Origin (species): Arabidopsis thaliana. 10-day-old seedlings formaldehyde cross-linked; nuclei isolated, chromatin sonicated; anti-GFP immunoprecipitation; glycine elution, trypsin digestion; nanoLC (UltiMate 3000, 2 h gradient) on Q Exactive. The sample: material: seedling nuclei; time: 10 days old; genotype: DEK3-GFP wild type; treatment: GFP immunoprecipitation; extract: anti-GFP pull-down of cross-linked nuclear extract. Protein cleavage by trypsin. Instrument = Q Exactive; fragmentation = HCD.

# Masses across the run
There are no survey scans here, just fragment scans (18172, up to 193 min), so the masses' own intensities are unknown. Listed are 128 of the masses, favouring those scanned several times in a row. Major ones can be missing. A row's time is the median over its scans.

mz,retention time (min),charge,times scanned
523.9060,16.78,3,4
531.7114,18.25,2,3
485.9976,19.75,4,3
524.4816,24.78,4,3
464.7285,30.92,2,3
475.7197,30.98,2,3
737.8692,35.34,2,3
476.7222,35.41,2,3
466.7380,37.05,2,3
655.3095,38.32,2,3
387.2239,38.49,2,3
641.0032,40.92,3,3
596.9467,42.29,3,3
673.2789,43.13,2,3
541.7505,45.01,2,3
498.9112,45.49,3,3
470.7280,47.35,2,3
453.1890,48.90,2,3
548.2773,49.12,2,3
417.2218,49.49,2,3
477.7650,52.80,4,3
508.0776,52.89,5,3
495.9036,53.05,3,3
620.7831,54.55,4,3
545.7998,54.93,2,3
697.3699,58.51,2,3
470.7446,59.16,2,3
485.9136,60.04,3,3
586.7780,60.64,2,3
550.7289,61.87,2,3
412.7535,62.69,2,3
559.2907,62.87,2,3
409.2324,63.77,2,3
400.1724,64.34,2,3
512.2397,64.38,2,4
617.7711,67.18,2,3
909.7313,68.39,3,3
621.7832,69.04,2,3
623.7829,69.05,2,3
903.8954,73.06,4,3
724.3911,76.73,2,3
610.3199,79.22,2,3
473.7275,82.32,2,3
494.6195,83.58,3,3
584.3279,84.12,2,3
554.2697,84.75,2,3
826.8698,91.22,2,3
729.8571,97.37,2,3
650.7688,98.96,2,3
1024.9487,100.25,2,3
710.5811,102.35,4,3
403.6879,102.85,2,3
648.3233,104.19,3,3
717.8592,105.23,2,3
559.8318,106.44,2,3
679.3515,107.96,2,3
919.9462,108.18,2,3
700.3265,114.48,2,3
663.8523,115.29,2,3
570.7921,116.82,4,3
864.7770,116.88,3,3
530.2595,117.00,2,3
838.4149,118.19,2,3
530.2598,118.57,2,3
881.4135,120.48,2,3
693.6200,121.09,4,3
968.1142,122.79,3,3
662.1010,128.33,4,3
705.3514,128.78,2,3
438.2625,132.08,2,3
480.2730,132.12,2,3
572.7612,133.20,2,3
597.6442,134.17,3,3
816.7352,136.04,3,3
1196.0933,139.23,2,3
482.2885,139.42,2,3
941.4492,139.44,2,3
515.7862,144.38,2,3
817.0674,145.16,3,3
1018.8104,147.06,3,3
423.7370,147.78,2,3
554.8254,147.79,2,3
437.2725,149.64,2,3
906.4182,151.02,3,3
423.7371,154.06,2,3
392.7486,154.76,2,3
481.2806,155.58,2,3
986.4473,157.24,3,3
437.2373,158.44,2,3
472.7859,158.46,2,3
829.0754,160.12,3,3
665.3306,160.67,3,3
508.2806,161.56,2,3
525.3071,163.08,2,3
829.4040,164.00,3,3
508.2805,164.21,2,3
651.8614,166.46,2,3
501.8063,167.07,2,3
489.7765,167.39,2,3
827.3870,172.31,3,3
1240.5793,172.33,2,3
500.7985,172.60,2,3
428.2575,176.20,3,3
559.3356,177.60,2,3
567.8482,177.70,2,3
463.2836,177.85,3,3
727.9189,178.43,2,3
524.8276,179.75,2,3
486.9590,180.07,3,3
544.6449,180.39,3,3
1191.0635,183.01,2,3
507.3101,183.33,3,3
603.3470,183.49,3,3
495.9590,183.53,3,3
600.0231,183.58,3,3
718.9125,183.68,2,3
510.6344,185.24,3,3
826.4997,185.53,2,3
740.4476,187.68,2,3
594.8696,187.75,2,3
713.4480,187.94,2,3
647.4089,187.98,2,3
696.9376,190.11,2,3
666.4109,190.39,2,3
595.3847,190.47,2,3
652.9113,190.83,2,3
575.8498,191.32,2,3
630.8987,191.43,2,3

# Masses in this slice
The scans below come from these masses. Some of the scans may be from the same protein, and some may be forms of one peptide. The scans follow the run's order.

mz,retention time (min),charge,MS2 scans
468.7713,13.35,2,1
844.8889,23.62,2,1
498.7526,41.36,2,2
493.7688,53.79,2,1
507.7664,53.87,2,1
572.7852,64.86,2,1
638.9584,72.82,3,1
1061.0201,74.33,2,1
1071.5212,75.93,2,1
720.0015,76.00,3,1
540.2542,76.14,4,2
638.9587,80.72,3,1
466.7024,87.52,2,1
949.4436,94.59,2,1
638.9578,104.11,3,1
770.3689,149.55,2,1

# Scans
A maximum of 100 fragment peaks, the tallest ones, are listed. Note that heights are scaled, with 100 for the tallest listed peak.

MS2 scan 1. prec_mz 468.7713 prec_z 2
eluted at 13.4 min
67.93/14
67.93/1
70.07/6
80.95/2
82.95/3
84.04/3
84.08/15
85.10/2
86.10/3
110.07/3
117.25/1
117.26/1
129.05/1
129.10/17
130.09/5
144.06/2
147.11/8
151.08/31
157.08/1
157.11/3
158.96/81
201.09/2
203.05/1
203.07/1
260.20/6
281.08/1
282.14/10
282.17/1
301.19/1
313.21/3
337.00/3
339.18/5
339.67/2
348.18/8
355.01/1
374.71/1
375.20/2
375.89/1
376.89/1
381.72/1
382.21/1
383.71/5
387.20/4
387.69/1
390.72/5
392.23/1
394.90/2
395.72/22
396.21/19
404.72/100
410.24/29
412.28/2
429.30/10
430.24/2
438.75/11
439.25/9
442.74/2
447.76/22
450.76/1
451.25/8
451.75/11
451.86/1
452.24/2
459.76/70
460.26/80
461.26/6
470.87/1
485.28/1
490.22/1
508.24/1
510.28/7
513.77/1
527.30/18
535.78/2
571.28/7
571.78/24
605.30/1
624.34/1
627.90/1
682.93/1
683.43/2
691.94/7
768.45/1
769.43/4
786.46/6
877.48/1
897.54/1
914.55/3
ID: no peptide assigned

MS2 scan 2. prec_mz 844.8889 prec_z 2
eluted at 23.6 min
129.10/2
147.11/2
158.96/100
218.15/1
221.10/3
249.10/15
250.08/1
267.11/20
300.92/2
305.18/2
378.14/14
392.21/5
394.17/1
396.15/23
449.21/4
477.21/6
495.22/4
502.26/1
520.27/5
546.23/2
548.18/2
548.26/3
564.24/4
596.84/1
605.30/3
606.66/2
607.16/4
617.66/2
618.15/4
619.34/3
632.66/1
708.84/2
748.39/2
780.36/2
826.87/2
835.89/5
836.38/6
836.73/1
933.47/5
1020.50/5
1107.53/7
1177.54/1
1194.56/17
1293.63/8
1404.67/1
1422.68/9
ID: EHEVSSSGQEVQSSAK
Chance of being right: 0.99
Peak labels:
b3	396.15
b2	267.11
y12	1194.56
b2-H2O	249.10
b3-H2O	378.14
y14	1422.68
y13	1293.63
y11	1107.53
b4-H2O	477.21
p-NH3 2+	836.38
y10	1020.50
y4	392.21
y5	520.27
p-H2O 2+	835.89
y9	933.47
b4	495.22
b5-H2O	564.24
y6	619.34
y1-H2O	129.10
y15 2+	780.36
y7	748.39
y1	147.11
y3	305.18
y12-NH3	1177.54
y2	218.15
y5-H2O	502.26
y14-H2O	1404.67

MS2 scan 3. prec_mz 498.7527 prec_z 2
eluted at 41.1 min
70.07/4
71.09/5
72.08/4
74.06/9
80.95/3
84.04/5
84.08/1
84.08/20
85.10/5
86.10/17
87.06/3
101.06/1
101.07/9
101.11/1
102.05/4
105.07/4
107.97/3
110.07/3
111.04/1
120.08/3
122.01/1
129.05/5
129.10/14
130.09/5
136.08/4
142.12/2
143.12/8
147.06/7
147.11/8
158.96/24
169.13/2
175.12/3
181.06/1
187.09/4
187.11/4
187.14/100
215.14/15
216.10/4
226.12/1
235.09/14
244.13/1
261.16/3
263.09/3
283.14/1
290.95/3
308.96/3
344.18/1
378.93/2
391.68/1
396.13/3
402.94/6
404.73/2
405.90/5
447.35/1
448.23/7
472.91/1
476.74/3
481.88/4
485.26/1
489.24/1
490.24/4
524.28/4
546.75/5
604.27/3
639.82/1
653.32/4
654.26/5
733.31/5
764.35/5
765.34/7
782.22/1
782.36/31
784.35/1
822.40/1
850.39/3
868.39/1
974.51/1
ID: TIEELQNK plus a sodium ion in place of a proton (+21.982 Da), site not determined
Chance of being right: 0.90
Peak labels:
a2	187.14
y6	782.36
immonium K-NH3	84.08
immonium L/I	86.10
b2	215.14
y1-H2O	129.10
immonium Q	101.07
a1	74.06
y1	147.11
y6-NH3	765.34
y7 2+	448.23
y6-H2O	764.35
y1-NH3	130.09
immonium E-H2O	84.04
y5	653.32
immonium E	102.05
p-NH3 2+	490.24
immonium N	87.06
y2	261.16
b7	850.39
y6 2+	391.68
immonium K	101.11
y2-NH3	244.13
a7	822.40
b3	344.18

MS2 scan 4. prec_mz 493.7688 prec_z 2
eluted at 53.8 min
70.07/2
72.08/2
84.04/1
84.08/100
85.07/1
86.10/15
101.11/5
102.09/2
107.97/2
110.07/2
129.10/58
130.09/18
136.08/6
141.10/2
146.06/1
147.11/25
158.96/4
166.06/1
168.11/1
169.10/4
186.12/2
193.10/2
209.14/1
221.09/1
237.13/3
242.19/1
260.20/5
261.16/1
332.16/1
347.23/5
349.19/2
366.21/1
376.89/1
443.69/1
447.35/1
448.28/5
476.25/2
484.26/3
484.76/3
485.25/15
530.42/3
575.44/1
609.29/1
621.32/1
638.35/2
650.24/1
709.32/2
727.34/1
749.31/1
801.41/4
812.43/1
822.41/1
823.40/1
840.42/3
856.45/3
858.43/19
ID: KGYW(+3.99)TSLK
Chance of being right: 0.90
Peak labels:
immonium K-NH3	84.08
y1-H2O	129.10
y1	147.11
y7	858.43
y1-NH3	130.09
immonium L/I	86.10
p-NH3 2+	485.25
immonium Y	136.08
a1	101.11
y2	260.20
y4	448.28
y3	347.23
b2-NH3	169.10
y6	801.41
p-H2O 2+	484.76
b7	840.42
b2	186.12
y5	638.35
b3	349.19
int. GY-CO	193.10
b6-H2O	709.32
int. GY	221.09
b3-NH3	332.16
y5-NH3	621.32
a7	812.43
b7-H2O	822.41
y2-H2O	242.19
b6	727.34
b7-NH3	823.40
b2-H2O	168.11

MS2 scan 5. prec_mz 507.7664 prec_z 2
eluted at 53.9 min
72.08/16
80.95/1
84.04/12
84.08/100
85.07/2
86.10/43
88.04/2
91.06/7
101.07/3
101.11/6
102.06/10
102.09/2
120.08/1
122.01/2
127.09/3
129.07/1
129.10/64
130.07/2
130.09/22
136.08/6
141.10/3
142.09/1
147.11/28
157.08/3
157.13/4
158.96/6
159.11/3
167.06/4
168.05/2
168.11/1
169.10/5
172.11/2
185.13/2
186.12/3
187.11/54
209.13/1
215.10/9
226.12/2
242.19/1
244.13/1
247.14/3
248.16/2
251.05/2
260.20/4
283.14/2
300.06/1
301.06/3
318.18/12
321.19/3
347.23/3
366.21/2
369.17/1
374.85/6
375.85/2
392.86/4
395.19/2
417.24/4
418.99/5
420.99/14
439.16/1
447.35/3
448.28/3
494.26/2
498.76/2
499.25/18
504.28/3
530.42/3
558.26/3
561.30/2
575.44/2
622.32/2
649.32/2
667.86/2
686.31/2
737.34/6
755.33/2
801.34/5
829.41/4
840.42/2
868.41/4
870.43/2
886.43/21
Relative to scan 4, the neutral mass is about 28.00 Da heavier. Shared peaks include scan 4's b2, y1, y2, y3 and y4. Moved by the same mass: that scan's b6 to 755.33, b7 to 868.41, y6 to 829.41, y7 to 886.43.
ID: KGYW(+31.99)TSLK
Chance of being right: 0.90
Peak labels:
immonium K-NH3	84.08
y1-H2O	129.10
immonium L/I	86.10
y1	147.11
y1-NH3	130.09
y7	886.43
p-NH3 2+	499.25
immonium Y	136.08
a1	101.11
b2-NH3	169.10
y2	260.20
b7	868.41
y6	829.41
y3	347.23
y4	448.28
b2	186.12
a3	321.19
b6	755.33
p-H2O 2+	498.76
y5-NH3	649.32
b2-H2O	168.11
b6-H2O 2+	369.17
int. GYW(+31.99)	439.16
y2-H2O	242.19

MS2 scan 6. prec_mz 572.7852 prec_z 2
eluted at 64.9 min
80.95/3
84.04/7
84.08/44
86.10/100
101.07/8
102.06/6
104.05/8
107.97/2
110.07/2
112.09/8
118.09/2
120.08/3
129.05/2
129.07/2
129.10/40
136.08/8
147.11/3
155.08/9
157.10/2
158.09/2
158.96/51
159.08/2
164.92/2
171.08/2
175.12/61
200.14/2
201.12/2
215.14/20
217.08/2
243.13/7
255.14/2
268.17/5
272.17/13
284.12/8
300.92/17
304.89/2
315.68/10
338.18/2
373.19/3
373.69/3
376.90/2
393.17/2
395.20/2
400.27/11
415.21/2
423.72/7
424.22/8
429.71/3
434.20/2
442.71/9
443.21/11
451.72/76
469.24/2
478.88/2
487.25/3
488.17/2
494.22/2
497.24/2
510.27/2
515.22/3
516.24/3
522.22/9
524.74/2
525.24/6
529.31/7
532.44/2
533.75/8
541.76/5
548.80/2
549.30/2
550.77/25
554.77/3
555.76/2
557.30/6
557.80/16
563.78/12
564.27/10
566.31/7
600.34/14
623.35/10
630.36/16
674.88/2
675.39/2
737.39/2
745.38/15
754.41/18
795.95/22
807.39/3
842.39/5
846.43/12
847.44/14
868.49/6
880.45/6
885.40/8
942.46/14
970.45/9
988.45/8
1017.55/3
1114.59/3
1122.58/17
ID: LEQEIATYR plus a sodium ion in place of a proton (+21.982 Da), site not determined
Chance of being right: 0.90
Peak labels:
immonium L/I	86.10
y7 2+	451.72
y1	175.12
a2	215.14
a8	942.46
p-H2O 2+	563.78
y7-NH3 2+	443.21
p-NH3 2+	564.27
y5	623.35
y7-H2O 2+	442.71
b4	522.22
b8	970.45
immonium R-NH3	112.09
immonium Y	136.08
y7-NH3	885.40
immonium Q	101.07
immonium E-H2O	84.04
b2	243.13
immonium E	102.06
b7	807.39
int. QE(+21.98)I	393.17
a4	494.22
y2	338.18
y1-NH3	158.09
y4	510.27

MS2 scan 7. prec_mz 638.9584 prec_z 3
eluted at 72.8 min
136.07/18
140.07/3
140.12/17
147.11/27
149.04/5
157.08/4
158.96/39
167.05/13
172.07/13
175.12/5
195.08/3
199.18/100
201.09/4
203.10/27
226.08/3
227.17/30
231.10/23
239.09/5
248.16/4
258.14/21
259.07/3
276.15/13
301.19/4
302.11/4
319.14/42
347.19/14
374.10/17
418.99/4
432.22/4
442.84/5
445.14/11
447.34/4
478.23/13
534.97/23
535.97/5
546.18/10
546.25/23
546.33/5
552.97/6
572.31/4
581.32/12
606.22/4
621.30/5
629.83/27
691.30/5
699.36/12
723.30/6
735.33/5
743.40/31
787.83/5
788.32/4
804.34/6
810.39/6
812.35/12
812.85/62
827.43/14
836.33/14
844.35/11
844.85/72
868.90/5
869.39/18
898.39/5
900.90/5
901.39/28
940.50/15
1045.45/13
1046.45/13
ID: ILNEM(+15.99)RDQ(+0.98)YEQMAEK
Chance of being right: 0.95
Peak labels:
a2	199.18
y13 2+	844.85
y13-CH4SO 2+	812.85
b2	227.17
y14 2+	901.39
y1	147.11
y2-H2O	258.14
y14-CH4SO 2+	869.39
immonium Y	136.07
y13-NH3 2+	836.33
y3	347.19
y4	478.23
y2	276.15
y11 2+	723.30
y12 2+	787.83
y11-CH4SO 2+	691.30
y7	898.39
y6	735.33

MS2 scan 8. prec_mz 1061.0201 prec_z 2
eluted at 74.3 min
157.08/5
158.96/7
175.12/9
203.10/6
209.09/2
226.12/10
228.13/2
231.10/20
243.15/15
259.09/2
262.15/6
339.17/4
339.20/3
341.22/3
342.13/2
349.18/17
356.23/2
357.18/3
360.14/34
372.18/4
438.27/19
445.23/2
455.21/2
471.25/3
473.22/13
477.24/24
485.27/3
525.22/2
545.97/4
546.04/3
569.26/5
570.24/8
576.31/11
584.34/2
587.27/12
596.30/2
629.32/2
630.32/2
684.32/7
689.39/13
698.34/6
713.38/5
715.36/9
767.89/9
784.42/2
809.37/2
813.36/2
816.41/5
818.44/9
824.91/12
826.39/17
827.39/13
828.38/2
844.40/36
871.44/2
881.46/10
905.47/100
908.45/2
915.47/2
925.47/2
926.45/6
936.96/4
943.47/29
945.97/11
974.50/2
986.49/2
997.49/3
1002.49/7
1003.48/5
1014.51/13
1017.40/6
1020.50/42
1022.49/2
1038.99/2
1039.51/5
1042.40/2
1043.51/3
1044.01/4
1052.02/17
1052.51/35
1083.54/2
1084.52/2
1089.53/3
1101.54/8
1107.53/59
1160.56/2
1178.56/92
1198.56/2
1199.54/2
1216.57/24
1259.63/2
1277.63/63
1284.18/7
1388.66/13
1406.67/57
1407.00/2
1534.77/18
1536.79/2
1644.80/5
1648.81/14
ID: TEELNKEVASN(+0.98)SELVQSSR
Chance of being right: 0.99
Peak labels:
y8	905.47
y11	1178.56
y12	1277.63
y10	1107.53
y13	1406.67
y9	1020.50
b7	844.40
p-NH3 2+	1052.51
b3	360.14
b8	943.47
b11	1216.57
y4	477.24
b2	231.10
y14	1534.77
p-H2O 2+	1052.02
y3	349.18
b7-H2O	826.39
int. NK	243.15
y15	1648.81
b9	1014.51
b4	473.22
y6	689.39
b7-NH3	827.39
y13-H2O	1388.66
y15 2+	824.91
b5	587.27
y5	576.31
y17 2+	945.97
y16 2+	881.46
y7	818.44
b6	715.36
y1	175.12
y14 2+	767.89
b5-NH3	570.24
b10	1101.54
y9-H2O	1002.49
b8-NH3	926.45
y2	262.15
b6-NH3	698.34
a2	203.10
b15	1644.80
y9-NH3	1003.48
b5-H2O	569.26
a7	816.41
int. NKE	372.18
int. ELN-H2O	339.17
y17-H2O 2+	936.96
int. NKEV	471.25
int. LVQ	341.22
int. ELNK	485.27
b9-NH3	997.49
int. ELN	357.18
y10-H2O	1089.53
b8-H2O	925.47
b4-H2O	455.21
y12-H2O	1259.63
a4	445.23
b3-H2O	342.13
int. LN	228.13
int. LNK	356.23
y12-H2O 2+	630.32
b11-NH3	1199.54
b10-NH3	1084.52
b11-H2O	1198.56
y11-H2O	1160.56
int. EE	259.09

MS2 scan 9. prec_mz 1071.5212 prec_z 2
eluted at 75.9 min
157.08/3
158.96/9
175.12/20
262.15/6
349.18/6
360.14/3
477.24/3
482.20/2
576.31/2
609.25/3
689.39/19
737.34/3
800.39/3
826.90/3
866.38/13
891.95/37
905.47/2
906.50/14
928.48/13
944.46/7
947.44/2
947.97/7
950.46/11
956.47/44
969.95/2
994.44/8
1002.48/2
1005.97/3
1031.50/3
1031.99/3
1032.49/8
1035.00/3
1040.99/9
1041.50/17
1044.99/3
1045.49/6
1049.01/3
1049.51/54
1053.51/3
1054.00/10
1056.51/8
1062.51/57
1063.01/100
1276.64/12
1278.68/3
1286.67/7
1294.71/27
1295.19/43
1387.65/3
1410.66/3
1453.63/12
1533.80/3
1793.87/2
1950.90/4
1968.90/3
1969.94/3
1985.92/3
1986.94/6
ID: no confident match

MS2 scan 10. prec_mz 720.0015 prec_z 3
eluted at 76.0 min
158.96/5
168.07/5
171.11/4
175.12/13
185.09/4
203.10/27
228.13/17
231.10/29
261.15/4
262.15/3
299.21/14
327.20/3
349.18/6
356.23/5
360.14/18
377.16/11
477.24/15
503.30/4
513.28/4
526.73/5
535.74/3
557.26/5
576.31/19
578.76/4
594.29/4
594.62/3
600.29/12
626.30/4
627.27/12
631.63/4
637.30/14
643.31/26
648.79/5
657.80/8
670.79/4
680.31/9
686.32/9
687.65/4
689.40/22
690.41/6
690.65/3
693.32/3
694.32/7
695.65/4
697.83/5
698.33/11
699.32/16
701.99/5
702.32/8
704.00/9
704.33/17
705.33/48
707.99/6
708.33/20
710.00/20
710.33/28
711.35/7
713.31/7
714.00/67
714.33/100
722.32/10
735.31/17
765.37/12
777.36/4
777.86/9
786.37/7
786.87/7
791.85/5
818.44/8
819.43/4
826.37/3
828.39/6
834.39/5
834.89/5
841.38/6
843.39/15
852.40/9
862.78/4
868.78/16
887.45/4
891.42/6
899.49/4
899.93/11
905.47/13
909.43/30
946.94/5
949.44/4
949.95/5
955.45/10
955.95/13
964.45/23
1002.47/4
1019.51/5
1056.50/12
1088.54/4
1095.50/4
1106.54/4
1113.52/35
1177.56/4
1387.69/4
Compared with scan 8, the neutral mass is about 36.96 Da heavier. Shared peaks include that scan's y1, y2, y3, y4, y5, y6, y7 and y8. Shifted by that mass, divided by the ion's charge: scan 8's y14 2+ to 786.37, y15 2+ to 843.39, y16 2+ to 899.93, y17 2+ to 964.45.
ID: TEELNKEVASNSELVQSSR with a calcium ion in place of two protons (+37.947 Da); the site is not settled
Chance of being right: 0.90
Peak labels:
p-NH3 3+	714.33
p-H2O 3+	714.00
b2	231.10
a2	203.10
y17 3+	643.31
y17 2+	964.45
y6	689.40
y5	576.31
b3	360.14
int. LN	228.13
b13 2+	735.31
y4	477.24
y15 2+	843.39
y1	175.12
y17-NH3 2+	955.95
y8	905.47
y16 3+	600.29
b11 2+	627.27
y16 2+	899.93
y13 2+	722.32
y17-H2O 2+	955.45
y14-NH3 2+	777.86
y18 3+	686.32
y7	818.44
y13-H2O 2+	713.31
y14 2+ isotope	786.87
y14 2+	786.37
y3	349.18
b15 2+	841.38
y16-NH3 2+	891.42
b9 2+	526.73
y15-NH3 2+	834.89
b14 2+	791.85
int. LNK	356.23
y9	1019.51
y15-H2O 2+	834.39
int. VA	171.11
y14-H2O 2+	777.36
y10	1106.54
y10-H2O	1088.54
y2	262.15

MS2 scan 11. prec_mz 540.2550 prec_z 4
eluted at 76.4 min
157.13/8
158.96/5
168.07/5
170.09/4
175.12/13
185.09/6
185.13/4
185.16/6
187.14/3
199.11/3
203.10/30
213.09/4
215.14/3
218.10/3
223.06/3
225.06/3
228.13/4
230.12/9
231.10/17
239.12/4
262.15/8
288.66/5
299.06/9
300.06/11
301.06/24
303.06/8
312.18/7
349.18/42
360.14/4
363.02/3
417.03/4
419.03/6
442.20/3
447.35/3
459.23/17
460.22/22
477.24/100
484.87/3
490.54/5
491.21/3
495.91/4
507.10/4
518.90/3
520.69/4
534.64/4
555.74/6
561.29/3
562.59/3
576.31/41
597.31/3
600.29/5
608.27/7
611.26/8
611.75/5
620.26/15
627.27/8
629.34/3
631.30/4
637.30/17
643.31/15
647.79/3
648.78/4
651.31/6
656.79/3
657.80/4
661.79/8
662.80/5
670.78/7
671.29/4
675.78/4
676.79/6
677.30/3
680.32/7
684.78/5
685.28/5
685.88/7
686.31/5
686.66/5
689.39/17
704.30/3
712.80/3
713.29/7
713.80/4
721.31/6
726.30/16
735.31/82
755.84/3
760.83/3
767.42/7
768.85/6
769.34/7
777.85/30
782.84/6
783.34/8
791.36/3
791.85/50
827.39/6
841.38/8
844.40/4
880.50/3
ID: no confident match

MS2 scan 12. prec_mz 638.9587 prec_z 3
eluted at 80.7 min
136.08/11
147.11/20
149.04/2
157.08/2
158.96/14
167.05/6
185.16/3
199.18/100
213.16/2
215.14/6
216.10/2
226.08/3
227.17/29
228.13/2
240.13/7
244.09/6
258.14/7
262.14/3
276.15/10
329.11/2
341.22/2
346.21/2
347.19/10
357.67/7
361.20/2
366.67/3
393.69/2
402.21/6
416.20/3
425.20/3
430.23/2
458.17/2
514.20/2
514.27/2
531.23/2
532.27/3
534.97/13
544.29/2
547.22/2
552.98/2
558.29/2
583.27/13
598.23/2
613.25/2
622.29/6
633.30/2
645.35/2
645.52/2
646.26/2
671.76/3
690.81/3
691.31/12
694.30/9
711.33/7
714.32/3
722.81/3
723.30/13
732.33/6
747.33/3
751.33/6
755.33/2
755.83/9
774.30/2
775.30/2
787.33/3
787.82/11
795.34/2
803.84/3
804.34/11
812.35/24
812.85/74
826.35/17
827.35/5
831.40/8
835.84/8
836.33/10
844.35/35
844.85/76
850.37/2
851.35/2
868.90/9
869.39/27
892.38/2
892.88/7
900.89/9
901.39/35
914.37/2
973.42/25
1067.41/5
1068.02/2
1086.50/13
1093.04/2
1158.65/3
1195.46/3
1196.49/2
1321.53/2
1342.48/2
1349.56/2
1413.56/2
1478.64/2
The same precursor as scan 7, but 8 min later. A modification may sit on another residue here, which would move the fragments between the two sites. Recurring here: scan 7's b2, y1, y2, y3, y11 2+, y12 2+, y13 2+ and y14 2+.
ID: ILNEMRDQ(+0.98)YEQM(+15.99)AEK
Chance of being right: 0.85
Other contenders: ILN(+0.98)EMRDQYEQM(+15.99)AEK (confidence 0.10)
Peak labels for the leading candidate:
a2	199.18
y13 2+	844.85
y13-CH4SO 2+	812.85
y14 2+	901.39
b2	227.17
y14-CH4SO 2+	869.39
y1	147.11
y11 2+	723.30
y11-CH4SO 2+	691.31
immonium Y	136.08
y12 2+	787.82
y13-NH3 2+	836.33
y2	276.15
y3	347.19
y12-CH4SO 2+	755.83
y13-H2O 2+	835.84
y2-H2O	258.14
y14-NH3 2+	892.88
b11 2+	711.33
int. NE	244.09
y6	751.33
y5	622.29
int. NE-H2O	226.08
int. NEMR	531.23
b3	341.22
y14-H2O 2+	892.38
y4-CH4SO	430.23
y5-CH4SO	558.29
int. NE-CO	216.10
int. LN	228.13

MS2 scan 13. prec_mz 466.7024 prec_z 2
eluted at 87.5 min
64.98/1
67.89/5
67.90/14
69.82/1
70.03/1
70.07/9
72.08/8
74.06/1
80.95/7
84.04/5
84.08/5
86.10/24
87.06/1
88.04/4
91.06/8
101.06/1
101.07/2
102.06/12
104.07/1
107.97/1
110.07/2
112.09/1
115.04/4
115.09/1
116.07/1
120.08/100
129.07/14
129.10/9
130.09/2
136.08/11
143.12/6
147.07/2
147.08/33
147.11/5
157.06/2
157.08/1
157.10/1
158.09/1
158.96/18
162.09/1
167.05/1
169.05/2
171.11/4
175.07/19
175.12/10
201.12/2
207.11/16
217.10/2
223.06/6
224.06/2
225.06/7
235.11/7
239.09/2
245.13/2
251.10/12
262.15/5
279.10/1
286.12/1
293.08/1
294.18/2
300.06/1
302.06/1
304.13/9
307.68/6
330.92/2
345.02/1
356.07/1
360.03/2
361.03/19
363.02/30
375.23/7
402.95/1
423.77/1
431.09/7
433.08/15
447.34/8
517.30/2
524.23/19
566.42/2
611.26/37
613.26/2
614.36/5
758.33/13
ID: SSFSC[+45.9877]LSR
Chance of being right: 0.90
Peak labels:
immonium F	120.08
y5	611.26
a2	147.08
immonium L/I	86.10
b2	175.07
y4	524.23
int. SF-CO	207.11
y6	758.33
y1	175.12
b3-H2O	304.13
y3	375.23
int. SF	235.11
y2	262.15
y2-NH3	245.13
b2-H2O	157.06
int. LS	201.12
int. SF-H2O	217.10
immonium R-NH3	112.09
y1-NH3	158.09

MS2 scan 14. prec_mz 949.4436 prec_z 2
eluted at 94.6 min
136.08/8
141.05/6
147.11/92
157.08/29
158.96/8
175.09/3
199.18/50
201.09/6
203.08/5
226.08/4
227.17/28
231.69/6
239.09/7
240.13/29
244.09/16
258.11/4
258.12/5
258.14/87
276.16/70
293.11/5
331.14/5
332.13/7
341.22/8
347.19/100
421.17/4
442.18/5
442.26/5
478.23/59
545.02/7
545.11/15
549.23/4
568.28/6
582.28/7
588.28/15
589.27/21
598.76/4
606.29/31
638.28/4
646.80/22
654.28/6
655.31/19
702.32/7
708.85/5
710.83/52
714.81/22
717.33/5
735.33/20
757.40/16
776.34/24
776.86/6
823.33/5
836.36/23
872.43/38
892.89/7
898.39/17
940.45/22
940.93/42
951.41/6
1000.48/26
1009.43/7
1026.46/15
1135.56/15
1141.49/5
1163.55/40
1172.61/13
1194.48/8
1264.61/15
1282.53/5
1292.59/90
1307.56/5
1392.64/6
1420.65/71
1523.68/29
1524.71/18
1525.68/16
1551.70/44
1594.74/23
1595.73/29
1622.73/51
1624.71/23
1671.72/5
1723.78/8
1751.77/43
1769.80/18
Compared with scan 7, this peptide measures about 16.98 Da lighter. Recurring here: that scan's b2, y1, y2, y3, y4, y6 and y7. Shifted by that mass, divided by the ion's charge: scan 7's y11 2+ to 714.81, y13 2+ to 836.36, y14 2+ to 892.89.
ID: ILNEMRDQYEQMAEK
Chance of being right: 0.99
Peak labels:
y3	347.19
y1	147.11
b10	1292.59
y2-H2O	258.14
b11	1420.65
y2	276.16
y4	478.23
b11 2+	710.83
b13	1622.73
a2	199.18
b12	1551.70
b14	1751.77
p-NH3 2+	940.93
b9	1163.55
b7	872.43
y5	606.29
a13 isotope	1595.73
b2	227.17
b8	1000.48
b12 2+	776.34
y13 2+	836.36
a13	1594.74
p-H2O 2+	940.45
y11 2+	714.81
b10 2+	646.80
y5-NH3	589.27
y6	735.33
y7	898.39
b6	757.40
int. NE	244.09
y5-H2O	588.28
a9	1135.56
y8	1026.46
immonium Y	136.08
b3	341.22
a14	1723.78
y14 2+	892.89
int. MAE	332.13
b9 2+	582.28
y8-NH3	1009.43
b11-NH3 2+	702.32
int. AE	201.09
y13	1671.72
int. YE	293.11
y9	1141.49
int. MA	203.08
int. QMA	331.14
y6-H2O	717.33
b10-NH3 2+	638.28
int. EQ	258.11
int. QYEQ	549.23
int. QYE	421.17
int. NE-H2O	226.08
int. MA-CO	175.09

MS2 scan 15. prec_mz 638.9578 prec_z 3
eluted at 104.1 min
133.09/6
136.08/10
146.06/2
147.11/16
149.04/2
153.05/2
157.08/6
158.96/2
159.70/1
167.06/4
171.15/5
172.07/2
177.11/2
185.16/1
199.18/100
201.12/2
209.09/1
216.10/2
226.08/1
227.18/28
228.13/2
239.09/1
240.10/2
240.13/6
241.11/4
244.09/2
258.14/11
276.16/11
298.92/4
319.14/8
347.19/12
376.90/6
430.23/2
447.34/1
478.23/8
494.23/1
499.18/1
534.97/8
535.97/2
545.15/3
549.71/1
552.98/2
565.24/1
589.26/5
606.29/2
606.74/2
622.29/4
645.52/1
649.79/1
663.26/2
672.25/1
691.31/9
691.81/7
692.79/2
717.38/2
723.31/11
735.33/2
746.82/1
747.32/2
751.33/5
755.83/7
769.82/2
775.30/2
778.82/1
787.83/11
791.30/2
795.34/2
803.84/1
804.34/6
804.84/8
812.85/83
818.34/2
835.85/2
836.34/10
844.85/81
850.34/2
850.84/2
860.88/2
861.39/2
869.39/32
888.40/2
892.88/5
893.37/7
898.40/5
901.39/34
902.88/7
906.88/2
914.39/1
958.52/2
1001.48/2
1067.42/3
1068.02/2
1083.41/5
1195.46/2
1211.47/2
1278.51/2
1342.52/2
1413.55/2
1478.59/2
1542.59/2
The same precursor as scan 7, but 31 min later. Shared peaks include scan 7's y3, y4, y6, y7, y11 2+, y12 2+, y13 2+ and y14 2+.
ID: ILNEM(+15.99)RDQ(+0.98)YEQMAEK
Chance of being right: 0.95
Peak labels:
a2	199.18
y13-CH4SO 2+	812.85
y13 2+	844.85
y14 2+	901.39
y14-CH4SO 2+	869.39
b2	227.18
y1	147.11
y3	347.19
y12 2+	787.83
y2-H2O	258.14
y2	276.16
y11 2+	723.31
y13-NH3 2+	836.34
immonium Y	136.08
y4	478.23
y12-CH4SO 2+	755.83
y14-NH3 2+	892.88
y7	898.40
y5-NH3	589.26
int. NE-CO	216.10
y5	606.29
int. NE	244.09
y13-H2O 2+	835.85
y6	735.33
int. LN	228.13
y12-H2O 2+	778.82
y10 2+	649.79
int. NE-H2O	226.08

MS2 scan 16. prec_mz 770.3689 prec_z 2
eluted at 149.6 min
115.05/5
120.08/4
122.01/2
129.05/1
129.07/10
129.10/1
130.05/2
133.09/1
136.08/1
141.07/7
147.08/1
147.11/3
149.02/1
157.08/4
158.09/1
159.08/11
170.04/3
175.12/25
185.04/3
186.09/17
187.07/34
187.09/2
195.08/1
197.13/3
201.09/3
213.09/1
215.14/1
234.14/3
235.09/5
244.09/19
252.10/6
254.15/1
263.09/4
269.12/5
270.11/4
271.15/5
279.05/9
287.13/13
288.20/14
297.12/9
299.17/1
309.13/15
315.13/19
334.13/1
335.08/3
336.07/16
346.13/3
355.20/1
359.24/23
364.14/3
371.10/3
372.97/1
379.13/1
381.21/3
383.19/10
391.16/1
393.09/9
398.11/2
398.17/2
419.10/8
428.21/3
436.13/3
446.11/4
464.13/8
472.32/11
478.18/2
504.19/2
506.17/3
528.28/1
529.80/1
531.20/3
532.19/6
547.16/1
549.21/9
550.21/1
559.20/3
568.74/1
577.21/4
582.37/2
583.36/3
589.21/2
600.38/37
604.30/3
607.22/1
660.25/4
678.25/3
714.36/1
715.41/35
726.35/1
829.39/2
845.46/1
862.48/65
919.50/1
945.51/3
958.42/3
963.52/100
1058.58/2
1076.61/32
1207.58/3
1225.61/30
ID: AGGEC[+45.9877]LTFDQLALR
Chance of being right: 0.90
Peak labels:
y8	963.52
y7	862.48
y5	600.38
y6	715.41
int. GE	187.07
y9	1076.61
y10	1225.61
y1	175.12
y3	359.24
b4	315.13
int. DQ	244.09
b3	186.09
int. GEC[+45.9877]	336.07
y2	288.20
a4	287.13
y4	472.32
int. GE-CO	159.08
b2	129.07
int. GGEC[+45.9877]	393.09
b4-H2O	297.12
a6	549.21
int. EC[+45.9877]	279.05
b5	464.13
int. GG	115.05
int. C[+45.9877]L-CO	235.09
b6	577.21
immonium F	120.08
int. C[+45.9877]L	263.09
b7-H2O	660.25
b5-H2O	446.11
int. LT-H2O	197.13
y5-NH3	583.36
y8-H2O	945.51
a5	436.13
b6-H2O	559.20
b7	678.25
int. DQLA	428.21
y10-H2O 2+	604.30
a3	158.09
y7-NH3	845.46
int. FDQ	391.16
y9-H2O 2+	529.80
int. LT	215.14

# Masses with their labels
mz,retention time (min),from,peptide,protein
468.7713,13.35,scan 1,unknown,-
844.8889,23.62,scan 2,EHEVSSSGQEVQSSAK,-
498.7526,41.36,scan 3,"TIEELQNK and a sodium ion in place of a proton (+21.982 Da), position not fixed by the fragments",-
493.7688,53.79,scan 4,KGYW(+3.99)TSLK,rpl32
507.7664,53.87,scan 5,KGYW(+31.99)TSLK,rpl32
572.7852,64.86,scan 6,"LEQEIATYR, carrying a sodium ion in place of a proton (+21.982 Da) at an undetermined site",-
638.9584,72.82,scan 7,ILNEM(+15.99)RDQ(+0.98)YEQMAEK,-
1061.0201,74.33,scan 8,TEELNKEVASN(+0.98)SELVQSSR,-
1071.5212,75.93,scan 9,unknown,-
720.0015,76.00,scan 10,"TEELNKEVASNSELVQSSR plus a calcium ion in place of two protons (+37.947 Da), site not determined",-
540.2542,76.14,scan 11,unknown,-
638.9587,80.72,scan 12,ILNEMRDQ(+0.98)YEQM(+15.99)AEK (site uncertain),-
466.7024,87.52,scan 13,SSFSC[+45.9877]LSR,-
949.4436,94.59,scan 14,ILNEMRDQYEQMAEK,-
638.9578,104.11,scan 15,ILNEM(+15.99)RDQ(+0.98)YEQMAEK,-
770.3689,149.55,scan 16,AGGEC[+45.9877]LTFDQLALR,RPL18C (or a close relative)